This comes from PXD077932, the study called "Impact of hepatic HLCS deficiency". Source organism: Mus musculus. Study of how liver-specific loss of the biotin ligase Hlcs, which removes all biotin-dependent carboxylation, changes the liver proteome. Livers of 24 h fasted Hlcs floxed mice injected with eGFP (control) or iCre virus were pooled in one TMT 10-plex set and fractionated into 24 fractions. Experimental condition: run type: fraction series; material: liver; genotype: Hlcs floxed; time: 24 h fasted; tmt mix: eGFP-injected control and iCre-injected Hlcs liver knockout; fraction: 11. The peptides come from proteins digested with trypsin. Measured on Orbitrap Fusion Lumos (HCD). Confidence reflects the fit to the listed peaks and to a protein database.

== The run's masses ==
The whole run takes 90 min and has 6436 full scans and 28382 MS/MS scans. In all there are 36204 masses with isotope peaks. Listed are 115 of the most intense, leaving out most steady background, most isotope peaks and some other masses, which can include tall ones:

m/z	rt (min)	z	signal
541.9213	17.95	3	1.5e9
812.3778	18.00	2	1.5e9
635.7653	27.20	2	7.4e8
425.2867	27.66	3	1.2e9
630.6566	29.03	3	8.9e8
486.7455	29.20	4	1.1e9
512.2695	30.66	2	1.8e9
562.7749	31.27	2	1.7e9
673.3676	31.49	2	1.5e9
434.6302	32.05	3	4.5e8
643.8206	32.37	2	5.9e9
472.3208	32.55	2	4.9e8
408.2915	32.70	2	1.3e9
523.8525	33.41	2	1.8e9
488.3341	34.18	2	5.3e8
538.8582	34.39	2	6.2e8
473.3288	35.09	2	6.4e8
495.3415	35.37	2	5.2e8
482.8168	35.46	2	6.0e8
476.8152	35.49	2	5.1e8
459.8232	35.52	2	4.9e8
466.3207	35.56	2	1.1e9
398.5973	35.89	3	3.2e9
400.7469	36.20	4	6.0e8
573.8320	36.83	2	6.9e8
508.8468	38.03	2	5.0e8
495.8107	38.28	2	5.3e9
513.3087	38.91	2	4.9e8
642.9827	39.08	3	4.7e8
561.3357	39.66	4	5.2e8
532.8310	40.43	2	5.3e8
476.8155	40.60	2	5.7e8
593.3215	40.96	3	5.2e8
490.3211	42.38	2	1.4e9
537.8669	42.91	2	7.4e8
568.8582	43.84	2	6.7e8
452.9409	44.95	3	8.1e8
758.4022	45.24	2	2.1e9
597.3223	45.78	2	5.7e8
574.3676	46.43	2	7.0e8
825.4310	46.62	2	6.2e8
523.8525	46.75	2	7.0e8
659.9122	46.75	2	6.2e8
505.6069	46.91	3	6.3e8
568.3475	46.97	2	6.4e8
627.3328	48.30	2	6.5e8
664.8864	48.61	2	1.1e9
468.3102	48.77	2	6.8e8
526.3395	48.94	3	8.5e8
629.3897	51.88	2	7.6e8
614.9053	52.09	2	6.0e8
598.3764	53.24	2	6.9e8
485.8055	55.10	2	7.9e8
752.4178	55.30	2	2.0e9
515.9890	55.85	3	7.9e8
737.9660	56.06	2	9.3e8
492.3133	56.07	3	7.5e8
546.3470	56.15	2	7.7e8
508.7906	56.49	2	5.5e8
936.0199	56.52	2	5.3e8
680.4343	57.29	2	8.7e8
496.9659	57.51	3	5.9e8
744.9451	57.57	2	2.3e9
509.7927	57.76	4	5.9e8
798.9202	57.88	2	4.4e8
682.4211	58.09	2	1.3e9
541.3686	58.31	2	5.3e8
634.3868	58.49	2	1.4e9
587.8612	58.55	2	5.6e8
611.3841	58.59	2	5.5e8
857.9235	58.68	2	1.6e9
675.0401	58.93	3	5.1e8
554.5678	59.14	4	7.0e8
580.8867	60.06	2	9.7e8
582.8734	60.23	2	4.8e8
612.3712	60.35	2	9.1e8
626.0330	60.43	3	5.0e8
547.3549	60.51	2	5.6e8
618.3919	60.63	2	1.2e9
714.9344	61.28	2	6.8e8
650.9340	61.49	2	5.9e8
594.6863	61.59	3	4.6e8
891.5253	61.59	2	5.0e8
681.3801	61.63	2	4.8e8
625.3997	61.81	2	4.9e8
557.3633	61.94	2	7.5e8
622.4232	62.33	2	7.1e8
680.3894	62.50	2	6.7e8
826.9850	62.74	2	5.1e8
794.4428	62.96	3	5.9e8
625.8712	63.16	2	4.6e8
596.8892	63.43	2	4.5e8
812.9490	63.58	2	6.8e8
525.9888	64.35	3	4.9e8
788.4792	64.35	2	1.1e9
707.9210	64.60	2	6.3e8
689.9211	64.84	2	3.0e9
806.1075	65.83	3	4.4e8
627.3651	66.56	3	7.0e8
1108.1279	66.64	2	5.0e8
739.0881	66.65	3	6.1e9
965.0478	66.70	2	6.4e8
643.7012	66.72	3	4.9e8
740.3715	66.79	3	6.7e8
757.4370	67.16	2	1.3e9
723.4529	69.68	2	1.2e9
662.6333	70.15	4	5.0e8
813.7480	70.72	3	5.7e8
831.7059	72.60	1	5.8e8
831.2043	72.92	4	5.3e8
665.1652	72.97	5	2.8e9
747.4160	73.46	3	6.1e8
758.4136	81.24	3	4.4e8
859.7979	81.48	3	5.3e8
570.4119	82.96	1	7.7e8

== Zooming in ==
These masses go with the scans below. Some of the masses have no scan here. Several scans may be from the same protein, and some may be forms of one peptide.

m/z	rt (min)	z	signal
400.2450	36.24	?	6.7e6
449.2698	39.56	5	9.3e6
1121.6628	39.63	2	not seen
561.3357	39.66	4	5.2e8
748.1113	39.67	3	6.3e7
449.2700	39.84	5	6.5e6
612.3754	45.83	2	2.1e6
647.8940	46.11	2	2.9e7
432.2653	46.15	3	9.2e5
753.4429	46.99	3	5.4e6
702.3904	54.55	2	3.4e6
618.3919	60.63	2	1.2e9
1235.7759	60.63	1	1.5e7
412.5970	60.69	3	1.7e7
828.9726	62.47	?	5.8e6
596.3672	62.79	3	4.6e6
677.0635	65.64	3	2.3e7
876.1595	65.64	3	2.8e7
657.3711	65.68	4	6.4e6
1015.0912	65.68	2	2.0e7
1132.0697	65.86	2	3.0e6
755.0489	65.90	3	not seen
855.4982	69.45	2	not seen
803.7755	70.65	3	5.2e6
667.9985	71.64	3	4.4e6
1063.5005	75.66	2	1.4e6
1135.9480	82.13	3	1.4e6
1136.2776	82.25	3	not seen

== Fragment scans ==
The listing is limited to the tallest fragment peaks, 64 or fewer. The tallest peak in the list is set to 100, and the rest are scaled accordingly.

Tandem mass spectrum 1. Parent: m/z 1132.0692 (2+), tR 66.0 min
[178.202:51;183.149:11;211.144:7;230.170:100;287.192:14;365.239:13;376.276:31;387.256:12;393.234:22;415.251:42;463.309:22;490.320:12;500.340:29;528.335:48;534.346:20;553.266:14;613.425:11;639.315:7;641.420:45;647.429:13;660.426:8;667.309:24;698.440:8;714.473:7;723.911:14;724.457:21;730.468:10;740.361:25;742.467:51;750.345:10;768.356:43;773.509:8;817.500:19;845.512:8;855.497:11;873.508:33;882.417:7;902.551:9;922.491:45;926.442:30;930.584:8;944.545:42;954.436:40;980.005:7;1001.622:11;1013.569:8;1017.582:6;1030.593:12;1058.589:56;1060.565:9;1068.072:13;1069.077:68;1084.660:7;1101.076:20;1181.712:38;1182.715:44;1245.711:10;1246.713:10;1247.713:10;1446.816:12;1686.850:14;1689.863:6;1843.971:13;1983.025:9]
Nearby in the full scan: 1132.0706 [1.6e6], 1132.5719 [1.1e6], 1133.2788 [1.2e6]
Likeliest peptide: (tmt)-YC(cam)NTWPM(ox)AISM(ox)LASK(tmt) (0.99)
Identified fragments:
230.170 whole tag
365.239 a1
376.276 y1
393.234 b1
463.309 y2
534.346 y3
553.266 b2
639.315 a3
647.429 y4
667.309 b3
730.468 y5-CH4SO
740.361 a4
750.345 b4-H2O
768.356 b4
817.500 y6-CH4SO
926.442 a5
930.584 y7-CH4SO
954.436 b5
1001.622 y8-CH4SO
1245.711 y10-CH4SO
1246.713 y10-CH4SO isotope
1247.713 y10-CH4SO 2nd isotope

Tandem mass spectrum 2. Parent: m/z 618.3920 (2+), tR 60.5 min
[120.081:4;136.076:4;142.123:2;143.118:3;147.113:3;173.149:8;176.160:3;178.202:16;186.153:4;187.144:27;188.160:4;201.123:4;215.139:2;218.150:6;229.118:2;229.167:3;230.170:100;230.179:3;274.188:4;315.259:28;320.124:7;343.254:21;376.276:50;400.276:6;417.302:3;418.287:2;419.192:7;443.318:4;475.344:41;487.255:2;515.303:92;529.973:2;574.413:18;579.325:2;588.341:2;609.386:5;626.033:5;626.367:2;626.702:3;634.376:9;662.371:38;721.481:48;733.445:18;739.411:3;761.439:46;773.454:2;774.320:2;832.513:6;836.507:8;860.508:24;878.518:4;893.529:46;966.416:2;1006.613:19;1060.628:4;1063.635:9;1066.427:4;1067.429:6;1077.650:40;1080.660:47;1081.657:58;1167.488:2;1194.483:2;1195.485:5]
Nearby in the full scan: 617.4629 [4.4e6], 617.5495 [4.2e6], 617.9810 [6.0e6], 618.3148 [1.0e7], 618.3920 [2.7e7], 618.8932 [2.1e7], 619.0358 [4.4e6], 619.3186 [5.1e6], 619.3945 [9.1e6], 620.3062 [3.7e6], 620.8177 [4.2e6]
Likeliest peptide: (tmt)-IGDFVVK(tmt) (0.99)
Identified fragments:
120.081 F immonium
230.170 whole tag
315.259 a1
320.124 int. GDF
343.254 b1
376.276 y1
400.276 b2
419.192 int. GDFV
475.344 y2
515.303 b3
574.413 y3
609.386 precursor-H2O(2+)
634.376 a4
662.371 b4
721.481 y4
733.445 a5
761.439 b5
832.513 a6
836.507 y5
860.508 b6
893.529 y6

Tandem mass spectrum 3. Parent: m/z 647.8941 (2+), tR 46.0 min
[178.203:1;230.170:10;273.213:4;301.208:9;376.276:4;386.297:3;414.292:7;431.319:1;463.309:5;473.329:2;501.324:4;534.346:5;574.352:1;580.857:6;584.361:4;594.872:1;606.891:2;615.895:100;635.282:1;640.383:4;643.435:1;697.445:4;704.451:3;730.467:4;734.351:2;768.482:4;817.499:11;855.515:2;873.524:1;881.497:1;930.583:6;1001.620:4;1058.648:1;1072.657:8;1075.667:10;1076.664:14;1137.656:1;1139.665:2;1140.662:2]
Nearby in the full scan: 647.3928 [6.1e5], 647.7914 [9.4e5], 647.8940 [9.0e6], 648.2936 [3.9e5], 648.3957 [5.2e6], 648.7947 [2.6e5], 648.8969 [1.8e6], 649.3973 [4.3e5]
Against scan 1, this peptide measures about 968.35 Da lighter. The peaks in common include that scan's y1, y2 and y3.
Likeliest peptide: (tmt)-AISM(ox)LASK(tmt) (0.99)
Identified fragments:
230.170 whole tag
273.213 a1
301.208 b1
376.276 y1
386.297 a2
414.292 b2
463.309 y2
473.329 a3
501.324 b3
534.346 y3
584.361 b4-CH4SO
615.895 precursor-CH4SO(2+)
697.445 b5-CH4SO
730.467 y5-CH4SO
768.482 b6-CH4SO
817.499 y6-CH4SO
855.515 b7-CH4SO
881.497 y6
930.583 y7-CH4SO

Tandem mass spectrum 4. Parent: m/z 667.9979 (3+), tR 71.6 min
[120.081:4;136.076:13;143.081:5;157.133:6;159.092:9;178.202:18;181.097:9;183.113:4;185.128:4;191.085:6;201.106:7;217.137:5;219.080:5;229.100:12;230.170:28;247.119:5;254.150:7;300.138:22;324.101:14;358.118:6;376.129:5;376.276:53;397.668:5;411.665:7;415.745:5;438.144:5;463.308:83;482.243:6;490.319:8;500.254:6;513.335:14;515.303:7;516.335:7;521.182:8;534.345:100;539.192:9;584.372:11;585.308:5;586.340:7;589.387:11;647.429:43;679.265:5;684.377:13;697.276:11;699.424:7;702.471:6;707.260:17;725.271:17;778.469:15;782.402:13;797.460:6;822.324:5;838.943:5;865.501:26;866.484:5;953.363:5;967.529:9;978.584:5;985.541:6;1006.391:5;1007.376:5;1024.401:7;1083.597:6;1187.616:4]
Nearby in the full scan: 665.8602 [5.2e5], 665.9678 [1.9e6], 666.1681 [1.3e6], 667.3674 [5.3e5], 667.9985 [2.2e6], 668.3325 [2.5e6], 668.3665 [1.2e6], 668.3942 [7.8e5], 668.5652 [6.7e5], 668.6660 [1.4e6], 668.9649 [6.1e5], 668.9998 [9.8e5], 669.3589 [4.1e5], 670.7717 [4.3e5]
Against scan 1, this peptide measures about 261.15 Da lighter. Recurring here: scan 1's y1, y2, y3 and y4.
Likeliest peptide: YC(cam)NTWPMAISMLASK(tmt) (0.99)
Identified fragments:
136.076 Y immonium
157.133 int. AI-CO
159.092 W immonium
185.128 int. AI
191.085 int. SM-CO
201.106 int. PM-CO
219.080 int. SM
229.100 int. PM
230.170 whole tag
300.138 int. PMA
324.101 b2
358.118 int. C(cam)NT-H2O
376.129 int. C(cam)NT
376.276 y1
438.144 b3
463.308 y2
500.254 int. PMAIS
516.335 y3-H2O
521.182 b4-H2O
534.345 y3
539.192 b4
647.429 y4
697.276 a5
707.260 b5-H2O
725.271 b5
778.469 y5
822.324 b6
865.501 y6
953.363 b7
978.584 y7
1006.391 b8-H2O
1007.376 b8-NH3
1024.401 b8

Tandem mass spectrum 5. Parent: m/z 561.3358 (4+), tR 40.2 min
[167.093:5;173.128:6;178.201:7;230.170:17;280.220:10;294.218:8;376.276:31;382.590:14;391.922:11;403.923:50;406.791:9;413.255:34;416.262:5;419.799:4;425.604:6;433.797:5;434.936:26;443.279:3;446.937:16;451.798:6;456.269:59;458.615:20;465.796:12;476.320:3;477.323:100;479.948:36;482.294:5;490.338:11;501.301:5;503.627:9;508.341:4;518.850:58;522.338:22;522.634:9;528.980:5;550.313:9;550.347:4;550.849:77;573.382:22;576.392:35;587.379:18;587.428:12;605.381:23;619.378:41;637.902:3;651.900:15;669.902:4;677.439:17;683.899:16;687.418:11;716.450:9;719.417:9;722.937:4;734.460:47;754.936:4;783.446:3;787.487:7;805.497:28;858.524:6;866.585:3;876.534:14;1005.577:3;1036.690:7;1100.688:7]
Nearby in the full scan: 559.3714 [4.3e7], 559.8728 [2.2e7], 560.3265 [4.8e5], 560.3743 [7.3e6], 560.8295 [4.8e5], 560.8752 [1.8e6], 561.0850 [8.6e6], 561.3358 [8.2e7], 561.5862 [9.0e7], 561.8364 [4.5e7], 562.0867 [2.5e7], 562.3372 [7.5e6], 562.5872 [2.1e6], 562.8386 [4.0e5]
Likeliest peptide: (tmt)-K(tmt)PM(ox)VLGHEAAGTVTK(tmt) (0.99)
Identified fragments:
230.170 whole tag
294.218 b1(2+)
376.276 y1
413.255 b7(3+)
416.262 b3(2+)
456.269 b8(3+)
465.796 b4(2+)
477.323 y2
479.948 b9(3+)
503.627 b10(3+)
522.338 b5(2+)
522.634 b11(3+)
550.849 b6(2+)
576.392 y3
587.428 b1
619.378 b7(2+)
677.439 y4
683.899 b8(2+)
716.450 y5-H2O
719.417 b9(2+)
734.460 y5
754.936 b10(2+)
783.446 b11(2+)
787.487 y6-H2O
805.497 y6
858.524 y7-H2O
866.585 b4-CH4SO
876.534 y7
1005.577 y8
1036.690 b6-CH4SO
1100.688 b6

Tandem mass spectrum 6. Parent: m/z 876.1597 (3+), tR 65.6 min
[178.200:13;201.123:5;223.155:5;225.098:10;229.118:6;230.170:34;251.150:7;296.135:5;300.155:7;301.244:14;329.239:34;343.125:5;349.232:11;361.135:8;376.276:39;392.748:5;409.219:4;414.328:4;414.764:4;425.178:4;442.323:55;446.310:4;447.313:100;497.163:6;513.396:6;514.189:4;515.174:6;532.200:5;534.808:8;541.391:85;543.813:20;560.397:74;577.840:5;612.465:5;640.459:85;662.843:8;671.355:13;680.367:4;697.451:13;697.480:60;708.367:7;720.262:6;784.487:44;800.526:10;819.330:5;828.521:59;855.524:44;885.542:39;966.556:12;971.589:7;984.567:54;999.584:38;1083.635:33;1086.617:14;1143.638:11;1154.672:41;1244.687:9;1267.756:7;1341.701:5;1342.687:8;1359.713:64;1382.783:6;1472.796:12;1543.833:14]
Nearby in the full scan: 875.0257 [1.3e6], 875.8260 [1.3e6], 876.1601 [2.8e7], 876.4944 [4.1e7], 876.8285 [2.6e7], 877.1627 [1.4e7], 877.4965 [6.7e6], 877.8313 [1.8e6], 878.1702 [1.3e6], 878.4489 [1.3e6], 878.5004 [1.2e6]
Likeliest peptide: (tmt)-VLVVGMGNSGTDIAVEASHLAK(tmt) (0.99)
Identified fragments:
201.123 int. DI-CO
223.155 int. HL-CO
225.098 int. SH
229.118 int. DI
230.170 whole tag
251.150 int. HL
296.135 int. ASH
300.155 int. DIA
301.244 a1
329.239 b1
349.232 y4(2+)
361.135 int. SGTD
376.276 y1
392.748 y5(2+)
409.219 int. ASHL
414.328 a2
425.178 int. EASH
442.323 b2
447.313 y2
513.396 a3
541.391 b3
560.397 y3
577.840 y9(2+)
612.465 a4
640.459 b4
697.451 y4
697.480 b5
784.487 y5
800.526 a6
828.521 b6
855.524 y6
885.542 b7
966.556 y7-H2O
971.589 a8
984.567 y7
999.584 b8
1083.635 y8
1086.617 b9
1143.638 b10
1154.672 y9
1244.687 b11
1267.756 y10
1341.701 b12-H2O
1342.687 b12-NH3
1359.713 b12
1382.783 y11
1472.796 b13
1543.833 b14

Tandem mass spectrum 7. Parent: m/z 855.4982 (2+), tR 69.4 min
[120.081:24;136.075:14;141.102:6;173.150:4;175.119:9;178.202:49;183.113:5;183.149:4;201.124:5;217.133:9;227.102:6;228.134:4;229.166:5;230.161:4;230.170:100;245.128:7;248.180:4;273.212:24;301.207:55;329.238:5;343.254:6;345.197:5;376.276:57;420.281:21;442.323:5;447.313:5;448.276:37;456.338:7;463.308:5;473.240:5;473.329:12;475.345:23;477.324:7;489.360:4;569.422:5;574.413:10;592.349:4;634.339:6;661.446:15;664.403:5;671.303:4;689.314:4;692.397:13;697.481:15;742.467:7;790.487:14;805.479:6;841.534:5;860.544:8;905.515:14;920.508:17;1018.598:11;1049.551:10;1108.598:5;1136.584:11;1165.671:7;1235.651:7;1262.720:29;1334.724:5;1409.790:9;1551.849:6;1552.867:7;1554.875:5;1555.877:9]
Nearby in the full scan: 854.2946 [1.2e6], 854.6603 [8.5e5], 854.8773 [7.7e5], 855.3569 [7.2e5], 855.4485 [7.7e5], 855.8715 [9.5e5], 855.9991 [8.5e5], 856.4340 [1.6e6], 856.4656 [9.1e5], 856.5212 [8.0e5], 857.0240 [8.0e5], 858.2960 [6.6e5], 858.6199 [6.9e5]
Likeliest peptide: (tmt)-AFPFLDESVVK(tmt) (0.99)
Identified fragments:
120.081 F immonium
217.133 int. FP-CO
230.170 whole tag
245.128 int. FP
273.212 a1
301.207 b1
376.276 y1
420.281 a2
448.276 b2
473.240 int. PFLD
475.345 y2
574.413 y3
661.446 y4
664.403 a4
689.314 int. PFLDES
692.397 b4
790.487 y5
805.479 b5
905.515 y6
920.508 b6
1018.598 y7
1049.551 b7
1136.584 b8
1165.671 y8
1235.651 b9
1262.720 y9
1334.724 b10
1409.790 y10

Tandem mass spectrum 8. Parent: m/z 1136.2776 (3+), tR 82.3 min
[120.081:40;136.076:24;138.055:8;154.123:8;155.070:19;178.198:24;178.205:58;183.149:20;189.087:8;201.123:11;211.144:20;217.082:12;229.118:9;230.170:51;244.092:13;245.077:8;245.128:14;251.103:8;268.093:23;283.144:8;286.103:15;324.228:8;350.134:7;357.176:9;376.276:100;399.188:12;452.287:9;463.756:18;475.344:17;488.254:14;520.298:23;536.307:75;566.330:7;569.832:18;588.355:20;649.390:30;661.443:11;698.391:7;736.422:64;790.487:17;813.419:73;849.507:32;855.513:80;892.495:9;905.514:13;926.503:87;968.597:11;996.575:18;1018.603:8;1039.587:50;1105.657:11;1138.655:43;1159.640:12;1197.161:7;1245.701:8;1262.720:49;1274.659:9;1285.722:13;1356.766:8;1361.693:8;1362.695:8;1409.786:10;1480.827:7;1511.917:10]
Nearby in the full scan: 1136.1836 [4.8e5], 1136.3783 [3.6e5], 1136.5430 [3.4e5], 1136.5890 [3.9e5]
Likeliest peptide: (tmt)-EEPIDIIVFATGYTFAFPFLDESVVK(tmt) with an M+1 precursor (0.99)
Identified fragments:
120.081 F immonium
136.076 Y immonium
183.149 int. PI-CO
189.087 int. ES-CO
201.123 int. ID-CO
211.144 int. PI
217.082 int. ES
229.118 int. ID
230.170 whole tag
245.077 int. DE
245.128 int. FP
376.276 y1
475.344 y2
488.254 b2
661.443 y4
698.391 b4
790.487 y5
813.419 b5
905.514 y6
926.503 b6
1018.603 y7
1039.587 b7
1138.655 b8
1245.701 y9-NH3
1262.720 y9
1285.722 b9
1356.766 b10
1409.786 y10
1480.827 y11

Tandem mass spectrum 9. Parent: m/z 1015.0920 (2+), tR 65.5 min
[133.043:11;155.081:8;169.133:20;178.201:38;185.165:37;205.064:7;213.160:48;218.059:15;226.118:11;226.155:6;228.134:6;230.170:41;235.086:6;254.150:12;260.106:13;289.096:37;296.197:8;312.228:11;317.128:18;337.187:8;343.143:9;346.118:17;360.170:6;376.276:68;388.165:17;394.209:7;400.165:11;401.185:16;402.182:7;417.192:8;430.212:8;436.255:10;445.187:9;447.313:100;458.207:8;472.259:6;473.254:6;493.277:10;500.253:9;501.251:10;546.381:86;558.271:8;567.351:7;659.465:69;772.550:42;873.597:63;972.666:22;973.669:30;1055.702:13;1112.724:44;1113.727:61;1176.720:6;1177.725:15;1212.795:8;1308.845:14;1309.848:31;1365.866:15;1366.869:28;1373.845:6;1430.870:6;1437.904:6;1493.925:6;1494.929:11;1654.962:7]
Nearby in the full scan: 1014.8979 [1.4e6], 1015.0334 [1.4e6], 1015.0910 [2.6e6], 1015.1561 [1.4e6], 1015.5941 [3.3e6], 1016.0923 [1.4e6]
Likeliest peptide: VLVC(cam)GAGPVGM(ox)VTLLVAK(tmt) (0.99)
Identified fragments:
133.043 C(cam) immonium
155.081 int. GP
185.165 a2
205.064 int. GM(ox)
213.160 b2
218.059 int. C(cam)G
226.118 int. AGP
230.170 whole tag
254.150 int. GPV
260.106 int. VC(cam)
289.096 int. C(cam)GA
312.228 b3
317.128 int. VC(cam)G
346.118 int. C(cam)GAG
376.276 y1
388.165 int. VC(cam)GA
401.185 int. PVGM(ox)
430.212 int. LVC(cam)G
447.313 y2
472.259 b4
500.253 int. PVGM(ox)V
546.381 y3
659.465 y4
772.550 y5
873.597 y6
972.666 y7
1055.702 y8-CH4SO
1112.724 y9-CH4SO
1113.727 y9-CH4SO isotope
1176.720 y9
1308.845 y11-CH4SO
1365.866 y12-CH4SO
1493.925 y14-CH4SO
1494.929 y14-CH4SO isotope

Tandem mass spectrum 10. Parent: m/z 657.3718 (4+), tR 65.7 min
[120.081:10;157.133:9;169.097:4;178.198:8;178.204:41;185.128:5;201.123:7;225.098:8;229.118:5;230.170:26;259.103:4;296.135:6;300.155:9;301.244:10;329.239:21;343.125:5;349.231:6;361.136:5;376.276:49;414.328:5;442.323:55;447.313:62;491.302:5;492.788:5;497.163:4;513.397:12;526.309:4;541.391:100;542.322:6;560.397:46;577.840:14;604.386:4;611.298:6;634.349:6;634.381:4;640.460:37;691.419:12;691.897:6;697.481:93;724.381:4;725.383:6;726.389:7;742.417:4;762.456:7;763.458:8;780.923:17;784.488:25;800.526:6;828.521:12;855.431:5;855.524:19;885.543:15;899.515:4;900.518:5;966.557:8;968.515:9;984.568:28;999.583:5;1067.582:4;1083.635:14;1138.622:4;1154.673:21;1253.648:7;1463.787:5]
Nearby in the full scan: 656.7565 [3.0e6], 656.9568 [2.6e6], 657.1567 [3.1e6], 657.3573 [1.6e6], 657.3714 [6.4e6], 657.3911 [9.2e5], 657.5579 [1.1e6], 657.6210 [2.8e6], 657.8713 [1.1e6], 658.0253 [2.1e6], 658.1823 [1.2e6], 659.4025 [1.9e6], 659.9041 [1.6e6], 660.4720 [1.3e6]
Same neutral mass as scan 6, in a different charge state and at about the same time. The peaks in common include scan 6's y3, y4(2+), y5, y6, y7, y8, y9 and y9(2+).
Likeliest peptide: (tmt)-VLVVGMGNSGTDIAVEASHLAK(tmt) (0.99)
Identified fragments:
157.133 int. IA-CO
185.128 int. IA
201.123 int. DI-CO
225.098 int. SH
229.118 int. DI
230.170 whole tag
259.103 int. GNS
296.135 int. ASH
300.155 int. DIA
301.244 a1
329.239 b1
349.231 y4(2+)
361.136 int. SGTD
376.276 y1
414.328 a2
442.323 b2
447.313 y2
492.788 y7(2+)
513.397 a3
541.391 b3
542.322 y8(2+)
560.397 y3
577.840 y9(2+)
634.381 y10(2+)
640.460 b4
691.897 y11(2+)
697.481 b5
742.417 y12(2+)
784.488 y5
800.526 a6
828.521 b6
855.524 y6
885.543 b7
966.557 y7-H2O
984.568 y7
999.583 b8
1083.635 y8
1154.673 y9

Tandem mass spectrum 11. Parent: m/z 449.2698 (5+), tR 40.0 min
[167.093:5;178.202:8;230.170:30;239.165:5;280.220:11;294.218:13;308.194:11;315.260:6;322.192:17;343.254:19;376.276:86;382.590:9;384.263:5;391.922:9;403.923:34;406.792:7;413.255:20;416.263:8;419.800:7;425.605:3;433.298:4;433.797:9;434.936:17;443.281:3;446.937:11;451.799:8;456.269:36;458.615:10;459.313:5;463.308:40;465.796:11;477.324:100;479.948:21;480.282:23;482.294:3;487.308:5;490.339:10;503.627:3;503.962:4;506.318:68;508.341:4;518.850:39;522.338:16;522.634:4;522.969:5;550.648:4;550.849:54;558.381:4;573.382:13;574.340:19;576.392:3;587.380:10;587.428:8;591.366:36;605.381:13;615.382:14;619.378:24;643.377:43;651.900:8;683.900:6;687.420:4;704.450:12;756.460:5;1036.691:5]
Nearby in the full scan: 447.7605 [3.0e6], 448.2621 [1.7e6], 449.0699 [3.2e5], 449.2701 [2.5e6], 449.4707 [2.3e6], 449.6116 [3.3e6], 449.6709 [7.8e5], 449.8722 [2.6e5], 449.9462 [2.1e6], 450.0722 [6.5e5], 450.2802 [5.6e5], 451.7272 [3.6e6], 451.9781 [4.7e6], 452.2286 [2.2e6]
Same neutral mass as scan 5, at another charge and at about the same time. The peaks in common include scan 5's b8(2+), b8(3+), b9(3+), b10(3+), b11(3+), y1, y2 and y3.
Likeliest peptide: (tmt)-K(tmt)PM(ox)VLGHEAAGTVTK(tmt) (0.99)
Identified fragments:
230.170 whole tag
239.165 y2(2+)
294.218 b1(2+)
376.276 y1
413.255 b7(3+)
416.263 b3(2+)
456.269 b8(3+)
459.313 y2-H2O
465.796 b4(2+)
477.324 y2
479.948 b9(3+)
480.282 b9(3+) isotope
503.627 b10(3+)
503.962 b10(3+) isotope
522.338 b5(2+)
522.634 b11(3+)
522.969 b11(3+) isotope
550.849 b6(2+)
558.381 y3-H2O
576.392 y3
587.428 b1
619.378 b7(2+)
683.900 b8(2+)
1036.691 b6-CH4SO

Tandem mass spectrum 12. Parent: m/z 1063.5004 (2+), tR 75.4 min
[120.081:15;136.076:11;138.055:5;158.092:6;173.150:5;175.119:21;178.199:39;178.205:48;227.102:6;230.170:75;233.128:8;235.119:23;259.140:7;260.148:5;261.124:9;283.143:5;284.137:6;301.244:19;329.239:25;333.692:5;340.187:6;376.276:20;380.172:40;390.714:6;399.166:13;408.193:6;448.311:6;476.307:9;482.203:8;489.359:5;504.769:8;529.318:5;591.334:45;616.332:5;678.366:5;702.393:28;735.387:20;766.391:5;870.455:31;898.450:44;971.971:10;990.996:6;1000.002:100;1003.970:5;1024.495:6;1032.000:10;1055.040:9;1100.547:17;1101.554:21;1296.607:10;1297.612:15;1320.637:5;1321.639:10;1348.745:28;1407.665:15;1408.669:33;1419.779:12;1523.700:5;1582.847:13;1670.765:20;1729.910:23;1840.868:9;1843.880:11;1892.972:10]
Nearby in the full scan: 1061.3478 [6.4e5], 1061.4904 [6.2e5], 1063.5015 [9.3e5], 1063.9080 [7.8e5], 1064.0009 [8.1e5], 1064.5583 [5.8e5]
Likeliest peptide: (tmt)-VFDSGYPWDM(ox)IFM(ox)TR (0.99)
Identified fragments:
120.081 F immonium
136.076 Y immonium
158.092 y1-NH3
175.119 y1
230.170 whole tag
259.140 y2-NH3
301.244 a1
329.239 b1
399.166 int. PWD
408.193 int. M(ox)IF
448.311 a2
476.307 b2
591.334 b3
678.366 b4
735.387 b5
766.391 y6-CH4SO
870.455 a6
898.450 b6
1296.607 b9
1297.612 b9 isotope

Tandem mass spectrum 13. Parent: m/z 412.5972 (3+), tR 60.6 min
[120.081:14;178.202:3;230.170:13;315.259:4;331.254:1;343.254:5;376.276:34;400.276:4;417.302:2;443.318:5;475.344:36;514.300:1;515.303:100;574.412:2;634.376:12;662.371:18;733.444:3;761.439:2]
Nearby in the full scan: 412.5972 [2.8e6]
The same neutral mass as scan 2, in a different charge state and at about the same time. Shared peaks include scan 2's b1, b2, b3, b4, b5, y1, y2 and y3.
Likeliest peptide: (tmt)-IGDFVVK(tmt) (0.99)
Identified fragments:
120.081 F immonium
230.170 whole tag
315.259 a1
343.254 b1
376.276 y1
400.276 b2
475.344 y2
515.303 b3
574.412 y3
634.376 a4
662.371 b4
733.444 a5
761.439 b5

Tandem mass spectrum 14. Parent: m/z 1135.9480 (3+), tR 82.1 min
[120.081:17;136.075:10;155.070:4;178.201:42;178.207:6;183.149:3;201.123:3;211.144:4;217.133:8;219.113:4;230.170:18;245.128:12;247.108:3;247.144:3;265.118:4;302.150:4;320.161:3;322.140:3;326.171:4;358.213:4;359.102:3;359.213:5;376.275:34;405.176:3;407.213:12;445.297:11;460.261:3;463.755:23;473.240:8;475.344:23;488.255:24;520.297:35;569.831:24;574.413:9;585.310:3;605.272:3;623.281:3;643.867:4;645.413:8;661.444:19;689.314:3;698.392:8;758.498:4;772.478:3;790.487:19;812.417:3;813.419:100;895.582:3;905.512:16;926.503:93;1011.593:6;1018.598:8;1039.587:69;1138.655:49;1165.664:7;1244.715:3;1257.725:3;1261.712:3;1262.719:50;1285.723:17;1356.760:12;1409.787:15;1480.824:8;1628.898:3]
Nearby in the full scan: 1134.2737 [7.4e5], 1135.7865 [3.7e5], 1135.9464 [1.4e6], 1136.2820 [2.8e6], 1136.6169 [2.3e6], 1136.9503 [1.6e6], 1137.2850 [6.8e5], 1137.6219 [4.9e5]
Against scan 7, this peptide measures about 1695.84 Da heavier. Shared peaks include scan 7's y3, y4, y5, y6, y7, y8, y9 and y10.
Likeliest peptide: (tmt)-EEPIDIIVFATGYTFAFPFLDESVVK(tmt) (0.99)
Identified fragments:
120.081 F immonium
136.075 Y immonium
183.149 int. PI-CO
211.144 int. PI
217.133 int. FP-CO
219.113 int. FA
230.170 whole tag
245.128 int. FP
247.108 int. YT-H2O
247.144 int. VF
265.118 int. YT
302.150 int. FAT-H2O
320.161 int. FAT
322.140 int. TGY
326.171 int. PID
358.213 int. PFL
359.213 b1
376.275 y1
460.261 a2
473.240 int. PFLD
475.344 y2
488.255 b2
574.413 y3
585.310 b3
661.444 y4
689.314 int. PFLDES
698.392 b4
772.478 y5-H2O
790.487 y5
813.419 b5
905.512 y6
926.503 b6
1011.593 a7
1018.598 y7
1039.587 b7
1138.655 b8
1165.664 y8
1244.715 y9-H2O
1257.725 a9
1262.719 y9
1285.723 b9
1356.760 b10
1409.787 y10
1480.824 y11

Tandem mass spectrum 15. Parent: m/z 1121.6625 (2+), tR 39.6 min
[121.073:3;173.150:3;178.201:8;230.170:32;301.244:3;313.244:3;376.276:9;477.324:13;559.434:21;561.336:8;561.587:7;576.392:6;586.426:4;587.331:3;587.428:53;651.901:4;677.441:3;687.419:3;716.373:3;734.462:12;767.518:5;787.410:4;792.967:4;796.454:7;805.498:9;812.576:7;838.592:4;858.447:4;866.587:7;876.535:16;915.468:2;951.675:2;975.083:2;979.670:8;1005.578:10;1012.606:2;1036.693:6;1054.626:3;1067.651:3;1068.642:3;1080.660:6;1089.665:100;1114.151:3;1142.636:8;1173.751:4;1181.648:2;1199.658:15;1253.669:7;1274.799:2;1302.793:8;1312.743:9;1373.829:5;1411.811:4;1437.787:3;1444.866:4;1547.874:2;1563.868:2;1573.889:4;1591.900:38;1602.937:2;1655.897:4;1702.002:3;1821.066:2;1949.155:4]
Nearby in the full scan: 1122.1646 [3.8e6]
The same neutral mass as scan 11, in a different charge state and at about the same time. The peaks in common include scan 11's b1, y1, y2 and y3.
Likeliest peptide: (tmt)-K(tmt)PM(ox)VLGHEAAGTVTK(tmt) (0.99)
Identified fragments:
230.170 whole tag
376.276 y1
477.324 y2
559.434 a1
576.392 y3
587.428 b1
677.441 y4
734.462 y5
767.518 b3-CH4SO
805.498 y6
866.587 b4-CH4SO
876.535 y7
979.670 b5-CH4SO
1005.578 y8
1036.693 b6-CH4SO
1089.665 precursor-CH4SO(2+)
1142.636 y9
1173.751 b7-CH4SO
1181.648 y10-H2O
1199.658 y10
1302.793 b8-CH4SO
1312.743 y11
1373.829 b9-CH4SO
1411.811 y12
1444.866 b10-CH4SO
1547.874 b11-H2O
1591.900 y14-CH4SO
1602.937 b12-CH4SO
1655.897 y14
1702.002 b13-CH4SO

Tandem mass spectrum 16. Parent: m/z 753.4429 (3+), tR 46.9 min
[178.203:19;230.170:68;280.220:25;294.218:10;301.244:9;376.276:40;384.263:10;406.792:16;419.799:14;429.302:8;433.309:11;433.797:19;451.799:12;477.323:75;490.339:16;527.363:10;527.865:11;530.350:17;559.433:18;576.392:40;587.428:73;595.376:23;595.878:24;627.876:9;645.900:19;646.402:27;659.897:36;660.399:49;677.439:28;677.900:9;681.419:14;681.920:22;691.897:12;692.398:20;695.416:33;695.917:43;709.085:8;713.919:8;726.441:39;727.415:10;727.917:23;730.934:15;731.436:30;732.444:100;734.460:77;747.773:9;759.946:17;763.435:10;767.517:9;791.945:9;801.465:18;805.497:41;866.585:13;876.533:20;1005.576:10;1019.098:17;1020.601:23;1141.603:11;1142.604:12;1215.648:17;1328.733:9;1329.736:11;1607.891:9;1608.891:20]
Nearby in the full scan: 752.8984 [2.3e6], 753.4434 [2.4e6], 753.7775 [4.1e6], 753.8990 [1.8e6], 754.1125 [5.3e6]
Compared with scan 5, this peptide measures about 15.99 Da heavier. The peaks in common include that scan's y1, y2, y3, y4, y5, y6, y7 and y8. Moved by the same mass, divided by the ion's charge: scan 5's b8(2+) to 691.897, b9(2+) to 727.415.
Likeliest peptide: (tmt)-K(tmt)PM(ox)VLGH(ox)EAAGTVTK(tmt) (0.70)
Identified fragments:
230.170 whole tag
294.218 b1(2+)
376.276 y1
477.323 y2
559.433 a1
576.392 y3
587.428 b1
677.439 y4
691.897 b8(2+)
727.415 b9(2+)
734.460 y5
747.773 precursor-NH3(3+)
767.517 b3-CH4SO
805.497 y6
866.585 b4-CH4SO
876.533 y7
1005.576 y8
1141.603 y9-NH3
1142.604 y9-NH3 isotope
1215.648 y10
1328.733 y11
1329.736 y11 isotope
1607.891 y14-CH4SO

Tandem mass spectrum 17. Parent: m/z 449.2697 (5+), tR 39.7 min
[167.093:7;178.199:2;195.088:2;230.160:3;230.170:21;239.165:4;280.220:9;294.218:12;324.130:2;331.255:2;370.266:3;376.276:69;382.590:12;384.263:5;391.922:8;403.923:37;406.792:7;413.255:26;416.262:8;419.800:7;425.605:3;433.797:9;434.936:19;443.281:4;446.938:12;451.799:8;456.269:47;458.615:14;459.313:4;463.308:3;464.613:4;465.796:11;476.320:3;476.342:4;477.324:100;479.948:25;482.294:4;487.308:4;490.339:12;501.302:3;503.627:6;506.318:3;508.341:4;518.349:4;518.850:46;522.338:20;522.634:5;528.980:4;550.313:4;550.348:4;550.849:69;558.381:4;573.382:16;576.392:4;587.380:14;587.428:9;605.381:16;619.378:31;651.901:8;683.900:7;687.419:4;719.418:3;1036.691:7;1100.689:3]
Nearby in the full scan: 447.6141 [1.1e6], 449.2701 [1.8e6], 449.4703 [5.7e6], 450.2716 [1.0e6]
Same precursor as scan 11 and at about the same time. Recurring here: scan 11's b8(3+), b9(3+), b10(3+), b11(3+), y1, y2, y2(2+) and y3.
Likeliest peptide: (tmt)-K(tmt)PM(ox)VLGHEAAGTVTK(tmt) (0.99)
Identified fragments:
167.093 int. GH-CO
195.088 int. GH
230.160 y2-H2O(2+)
230.170 whole tag
239.165 y2(2+)
294.218 b1(2+)
324.130 int. GHE
376.276 y1
413.255 b7(3+)
416.262 b3(2+)
456.269 b8(3+)
459.313 y2-H2O
465.796 b4(2+)
477.324 y2
479.948 b9(3+)
503.627 b10(3+)
522.338 b5(2+)
522.634 b11(3+)
550.849 b6(2+)
558.381 y3-H2O
576.392 y3
587.428 b1
619.378 b7(2+)
683.900 b8(2+)
719.418 b9(2+)
1036.691 b6-CH4SO
1100.689 b6

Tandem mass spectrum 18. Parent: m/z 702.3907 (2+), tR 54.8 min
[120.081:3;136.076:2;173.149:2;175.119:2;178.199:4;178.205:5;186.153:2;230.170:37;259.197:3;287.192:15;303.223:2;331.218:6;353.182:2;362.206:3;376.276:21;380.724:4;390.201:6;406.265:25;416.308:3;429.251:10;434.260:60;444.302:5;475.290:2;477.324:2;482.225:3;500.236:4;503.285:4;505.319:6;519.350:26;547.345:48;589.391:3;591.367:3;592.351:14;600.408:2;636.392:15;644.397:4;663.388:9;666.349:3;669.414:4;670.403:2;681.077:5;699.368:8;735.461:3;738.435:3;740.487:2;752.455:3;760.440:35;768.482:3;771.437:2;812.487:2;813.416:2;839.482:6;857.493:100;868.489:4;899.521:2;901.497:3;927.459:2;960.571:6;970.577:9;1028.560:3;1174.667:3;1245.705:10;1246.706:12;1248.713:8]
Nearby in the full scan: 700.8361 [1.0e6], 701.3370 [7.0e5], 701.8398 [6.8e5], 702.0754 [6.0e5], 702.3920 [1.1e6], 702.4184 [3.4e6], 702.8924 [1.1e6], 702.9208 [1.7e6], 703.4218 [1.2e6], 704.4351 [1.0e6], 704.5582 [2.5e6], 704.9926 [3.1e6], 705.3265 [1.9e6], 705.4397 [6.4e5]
Likeliest peptide: (tmt)-C(cam)IYFNTK(tmt) (0.90)
Identified fragments:
120.081 F immonium
136.076 Y immonium
230.170 whole tag
362.206 a1
376.276 y1
390.201 b1
475.290 a2
477.324 y2
503.285 b2
591.367 y3
666.349 b3
738.435 y4
813.416 b4
901.497 y5
927.459 b5
Another precursor seems to contribute: (tmt)-GFLPPASEK(tmt) [z=2] - b2 434.260, y2 505.319, b3 547.345, y3 592.351, b4 644.397, y4 663.388, y5 760.440, b6 812.487, y6 857.493, b7 899.521, y7 970.577, b8 1028.560

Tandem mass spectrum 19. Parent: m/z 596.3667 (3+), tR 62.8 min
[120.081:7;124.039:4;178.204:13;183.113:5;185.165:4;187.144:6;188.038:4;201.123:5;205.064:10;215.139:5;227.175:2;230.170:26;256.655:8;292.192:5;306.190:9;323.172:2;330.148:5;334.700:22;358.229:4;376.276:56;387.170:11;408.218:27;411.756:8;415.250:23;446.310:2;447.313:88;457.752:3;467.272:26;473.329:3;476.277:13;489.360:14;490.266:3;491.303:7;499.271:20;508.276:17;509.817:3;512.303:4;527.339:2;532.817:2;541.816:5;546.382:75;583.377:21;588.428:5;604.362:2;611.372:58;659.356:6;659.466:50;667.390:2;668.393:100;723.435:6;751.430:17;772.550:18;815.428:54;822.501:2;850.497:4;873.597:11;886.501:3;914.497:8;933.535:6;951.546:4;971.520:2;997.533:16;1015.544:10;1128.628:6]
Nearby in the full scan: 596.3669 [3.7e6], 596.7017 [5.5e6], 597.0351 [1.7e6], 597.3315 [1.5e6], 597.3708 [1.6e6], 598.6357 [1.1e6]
Compared with scan 9, the neutral mass is about 242.09 Da lighter. Recurring here: that scan's y1, y2, y3, y4, y5 and y6.
Likeliest peptide: (tmt)-GAGPVGM(ox)VTLLVAK(tmt) (0.99)
Identified fragments:
183.113 int. VT-H2O
187.144 int. TL-CO
201.123 int. VT
205.064 int. GM(ox)
215.139 int. TL
227.175 int. LL
230.170 whole tag
358.229 b2
376.276 y1
415.250 b3
447.313 y2
512.303 b4
546.382 y3
583.377 a5
611.372 b5
659.466 y4
668.393 b6
751.430 b7-CH4SO
772.550 y5
815.428 b7
850.497 b8-CH4SO
873.597 y6
886.501 a8
914.497 b8
951.546 b9-CH4SO
997.533 b9-H2O
1015.544 b9
1128.628 b10

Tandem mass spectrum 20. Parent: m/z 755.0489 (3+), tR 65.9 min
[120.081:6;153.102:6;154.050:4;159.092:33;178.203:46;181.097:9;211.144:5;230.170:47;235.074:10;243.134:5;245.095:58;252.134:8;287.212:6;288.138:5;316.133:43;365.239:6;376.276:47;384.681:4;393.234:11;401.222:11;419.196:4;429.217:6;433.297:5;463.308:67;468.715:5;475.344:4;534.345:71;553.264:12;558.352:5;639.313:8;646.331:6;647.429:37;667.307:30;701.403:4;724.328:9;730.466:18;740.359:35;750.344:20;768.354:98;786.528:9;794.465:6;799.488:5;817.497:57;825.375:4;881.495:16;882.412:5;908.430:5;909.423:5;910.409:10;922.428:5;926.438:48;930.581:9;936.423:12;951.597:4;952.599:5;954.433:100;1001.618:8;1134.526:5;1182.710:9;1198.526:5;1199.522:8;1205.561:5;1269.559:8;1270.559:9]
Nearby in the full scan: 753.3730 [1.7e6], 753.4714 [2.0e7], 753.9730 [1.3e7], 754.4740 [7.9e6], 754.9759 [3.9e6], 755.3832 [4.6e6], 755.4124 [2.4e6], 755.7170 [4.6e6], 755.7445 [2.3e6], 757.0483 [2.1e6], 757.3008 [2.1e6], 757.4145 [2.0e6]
The same neutral mass as scan 1, in a different charge state and at about the same time. Shared peaks include scan 1's b2, b3, b4, b5, y1, y2, y3 and y4.
Likeliest peptide: (tmt)-YC(cam)NTWPM(ox)AISM(ox)LASK(tmt) (0.99)
Identified fragments:
159.092 W immonium
230.170 whole tag
235.074 int. SM(ox)
245.095 int. PM(ox)
316.133 int. PM(ox)A
365.239 a1
376.276 y1
393.234 b1
419.196 int. M(ox)AIS
429.217 int. PM(ox)AI
463.308 y2
534.345 y3
553.264 b2
639.313 a3
647.429 y4
667.307 b3
730.466 y5-CH4SO
740.359 a4
750.344 b4-H2O
768.354 b4
794.465 y5
817.497 y6-CH4SO
881.495 y6
926.438 a5
930.581 y7-CH4SO
936.423 b5-H2O
954.433 b5
1001.618 y8-CH4SO
1134.526 b7-CH4SO
1198.526 b7
1205.561 b8-CH4SO
1269.559 b8
1270.559 b8 isotope

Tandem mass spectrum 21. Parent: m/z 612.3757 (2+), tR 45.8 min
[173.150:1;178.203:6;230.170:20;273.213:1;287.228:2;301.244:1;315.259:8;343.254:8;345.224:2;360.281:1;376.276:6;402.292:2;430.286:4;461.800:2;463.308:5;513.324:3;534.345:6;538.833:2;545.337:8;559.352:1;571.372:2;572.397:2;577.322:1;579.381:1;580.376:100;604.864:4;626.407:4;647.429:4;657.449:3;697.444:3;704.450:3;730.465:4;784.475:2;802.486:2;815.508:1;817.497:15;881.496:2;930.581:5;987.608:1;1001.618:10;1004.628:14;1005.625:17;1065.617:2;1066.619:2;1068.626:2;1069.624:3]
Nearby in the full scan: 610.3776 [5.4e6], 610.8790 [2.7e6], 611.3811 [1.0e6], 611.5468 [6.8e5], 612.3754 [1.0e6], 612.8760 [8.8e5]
Against scan 3, the neutral mass is about 71.04 Da lighter. The peaks in common include scan 3's y1, y2, y3 and y6. Shifted by that mass: scan 3's b2 to 343.254 (b1 here), b3 to 430.286 (b2 here).
Likeliest peptide: (tmt)-ISM(ox)LASK(tmt) (0.99)
Identified fragments:
230.170 whole tag
315.259 a1
343.254 b1
376.276 y1
402.292 a2
430.286 b2
463.308 y2
513.324 b3-CH4SO
534.345 y3
577.322 b3
580.376 precursor-CH4SO(2+)
626.407 b4-CH4SO
647.429 y4
697.444 b5-CH4SO
730.465 y5-CH4SO
784.475 b6-CH4SO
817.497 y6-CH4SO
881.496 y6

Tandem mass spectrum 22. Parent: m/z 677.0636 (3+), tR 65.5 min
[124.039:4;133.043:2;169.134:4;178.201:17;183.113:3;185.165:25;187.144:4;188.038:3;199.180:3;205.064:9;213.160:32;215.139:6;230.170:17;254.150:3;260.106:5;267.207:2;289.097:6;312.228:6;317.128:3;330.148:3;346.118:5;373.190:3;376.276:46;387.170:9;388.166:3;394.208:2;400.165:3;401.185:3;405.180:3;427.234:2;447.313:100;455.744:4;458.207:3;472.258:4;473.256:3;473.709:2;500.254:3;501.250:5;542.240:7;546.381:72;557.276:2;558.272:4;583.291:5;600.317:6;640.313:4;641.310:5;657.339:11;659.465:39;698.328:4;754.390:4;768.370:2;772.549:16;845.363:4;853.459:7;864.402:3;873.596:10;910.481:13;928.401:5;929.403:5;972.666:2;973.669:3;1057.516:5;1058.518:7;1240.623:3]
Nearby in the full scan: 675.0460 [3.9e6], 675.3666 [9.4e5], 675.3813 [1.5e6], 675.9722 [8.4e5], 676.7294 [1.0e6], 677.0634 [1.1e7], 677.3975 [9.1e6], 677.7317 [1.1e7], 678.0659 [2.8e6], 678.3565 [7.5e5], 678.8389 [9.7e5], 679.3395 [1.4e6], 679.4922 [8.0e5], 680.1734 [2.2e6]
The same neutral mass as scan 9, at another charge and at about the same time. Shared peaks include that scan's b4, y1, y2, y3, y4, y5, y6 and y7.
Likeliest peptide: VLVC(cam)GAGPVGM(ox)VTLLVAK(tmt) (0.99)
Identified fragments:
133.043 C(cam) immonium
185.165 a2
187.144 int. TL-CO
205.064 int. GM(ox)
213.160 b2
215.139 int. TL
230.170 whole tag
254.150 int. GPV
260.106 int. VC(cam)
289.097 int. C(cam)GA
312.228 b3
317.128 int. VC(cam)G
346.118 int. C(cam)GAG
373.190 int. LVC(cam)
376.276 y1
388.166 int. VC(cam)GA
401.185 int. PVGM(ox)
405.180 int. GM(ox)VT
447.313 y2
472.258 b4
500.254 int. PVGM(ox)V
546.381 y3
600.317 b6
657.339 b7
659.465 y4
754.390 b8
772.549 y5
853.459 b9
873.596 y6
910.481 b10
972.666 y7
973.669 y7 isotope
1057.516 b11
1058.518 b11 isotope

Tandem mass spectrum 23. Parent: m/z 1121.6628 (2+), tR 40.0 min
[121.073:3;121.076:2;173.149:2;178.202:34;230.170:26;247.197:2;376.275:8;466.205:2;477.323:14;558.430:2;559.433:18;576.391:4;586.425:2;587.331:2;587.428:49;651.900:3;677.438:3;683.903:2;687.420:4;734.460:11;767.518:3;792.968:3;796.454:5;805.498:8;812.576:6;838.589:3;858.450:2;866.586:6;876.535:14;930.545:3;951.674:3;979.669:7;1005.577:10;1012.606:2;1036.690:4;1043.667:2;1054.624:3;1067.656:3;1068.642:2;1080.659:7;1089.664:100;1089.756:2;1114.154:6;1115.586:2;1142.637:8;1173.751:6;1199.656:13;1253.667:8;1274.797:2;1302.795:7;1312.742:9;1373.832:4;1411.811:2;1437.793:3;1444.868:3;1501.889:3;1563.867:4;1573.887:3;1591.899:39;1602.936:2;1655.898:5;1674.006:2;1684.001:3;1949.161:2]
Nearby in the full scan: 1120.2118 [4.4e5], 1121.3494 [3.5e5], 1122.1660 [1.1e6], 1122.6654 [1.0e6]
Same precursor as scan 15 and at about the same time. The peaks in common include that scan's y6, y7, y8, y9, y10, y11, y12 and y14.
Likeliest peptide: (tmt)-K(tmt)PM(ox)VLGHEAAGTVTK(tmt) (0.99)
Identified fragments:
230.170 whole tag
376.275 y1
477.323 y2
559.433 a1
576.391 y3
587.428 b1
677.438 y4
683.903 b8(2+)
734.460 y5
767.518 b3-CH4SO
805.498 y6
866.586 b4-CH4SO
876.535 y7
979.669 b5-CH4SO
1005.577 y8
1036.690 b6-CH4SO
1043.667 b5
1089.664 precursor-CH4SO(2+)
1142.637 y9
1173.751 b7-CH4SO
1199.656 y10
1302.795 b8-CH4SO
1312.742 y11
1373.832 b9-CH4SO
1411.811 y12
1444.868 b10-CH4SO
1501.889 b11-CH4SO
1591.899 y14-CH4SO
1602.936 b12-CH4SO
1655.898 y14

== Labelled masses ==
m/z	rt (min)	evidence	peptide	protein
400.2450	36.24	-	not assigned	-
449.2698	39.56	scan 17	(tmt)-K(tmt)PM(ox)VLGHEAAGTVTK(tmt)	Sord
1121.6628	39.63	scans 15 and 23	(tmt)-K(tmt)PM(ox)VLGHEAAGTVTK(tmt)	Sord
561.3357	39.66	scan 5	(tmt)-K(tmt)PM(ox)VLGHEAAGTVTK(tmt)	Sord
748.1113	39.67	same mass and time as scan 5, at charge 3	(tmt)-K(tmt)PM(ox)VLGHEAAGTVTK(tmt)	Sord
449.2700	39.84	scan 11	(tmt)-K(tmt)PM(ox)VLGHEAAGTVTK(tmt)	Sord
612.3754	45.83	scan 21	(tmt)-ISM(ox)LASK(tmt)	Sord
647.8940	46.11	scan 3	(tmt)-AISM(ox)LASK(tmt)	Sord
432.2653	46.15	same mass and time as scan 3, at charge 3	(tmt)-AISM(ox)LASK(tmt)	Sord
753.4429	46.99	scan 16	(tmt)-K(tmt)PM(ox)VLGH(ox)EAAGTVTK(tmt) (uncertain)	Sord, if the peptide is right
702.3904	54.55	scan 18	(tmt)-C(cam)IYFNTK(tmt)	Fmo1
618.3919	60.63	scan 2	(tmt)-IGDFVVK(tmt)	Sord
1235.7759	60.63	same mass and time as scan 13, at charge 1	(tmt)-IGDFVVK(tmt)	Sord
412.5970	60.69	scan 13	(tmt)-IGDFVVK(tmt)	Sord
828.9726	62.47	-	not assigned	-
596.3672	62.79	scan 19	(tmt)-GAGPVGM(ox)VTLLVAK(tmt)	Sord
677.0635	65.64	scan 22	VLVC(cam)GAGPVGM(ox)VTLLVAK(tmt)	Sord
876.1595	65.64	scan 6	(tmt)-VLVVGMGNSGTDIAVEASHLAK(tmt)	Fmo1
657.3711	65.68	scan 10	(tmt)-VLVVGMGNSGTDIAVEASHLAK(tmt)	Fmo1
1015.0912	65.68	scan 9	VLVC(cam)GAGPVGM(ox)VTLLVAK(tmt)	Sord
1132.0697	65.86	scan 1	(tmt)-YC(cam)NTWPM(ox)AISM(ox)LASK(tmt)	Sord
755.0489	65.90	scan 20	(tmt)-YC(cam)NTWPM(ox)AISM(ox)LASK(tmt)	Sord
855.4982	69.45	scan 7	(tmt)-AFPFLDESVVK(tmt)	Fmo1
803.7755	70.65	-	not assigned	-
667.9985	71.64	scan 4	YC(cam)NTWPMAISMLASK(tmt)	Sord
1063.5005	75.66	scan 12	(tmt)-VFDSGYPWDM(ox)IFM(ox)TR	Fmo1
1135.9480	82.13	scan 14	(tmt)-EEPIDIIVFATGYTFAFPFLDESVVK(tmt)	Fmo1
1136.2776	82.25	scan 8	(tmt)-EEPIDIIVFATGYTFAFPFLDESVVK(tmt) with an M+1 precursor	Fmo1

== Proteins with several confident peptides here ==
- Scans 1, 2, 3, 4, 5, 9, 11, 13, 15, 17, 19, 20, 21, 22 and 23: 7 peptides of Sorbitol dehydrogenase (Sord, Q64442). These scans cover residues 57-78, 176-193 and 300-314 of its 357 residues. Scan 16 may belong here too.
- Scans 6, 7, 8, 10, 12, 14 and 18: 5 peptides of Flavin-containing monooxygenase 1 (Fmo1, P50285). These scans cover residues 103-109, 187-208, 224-238 and 319-344 of its 532 residues.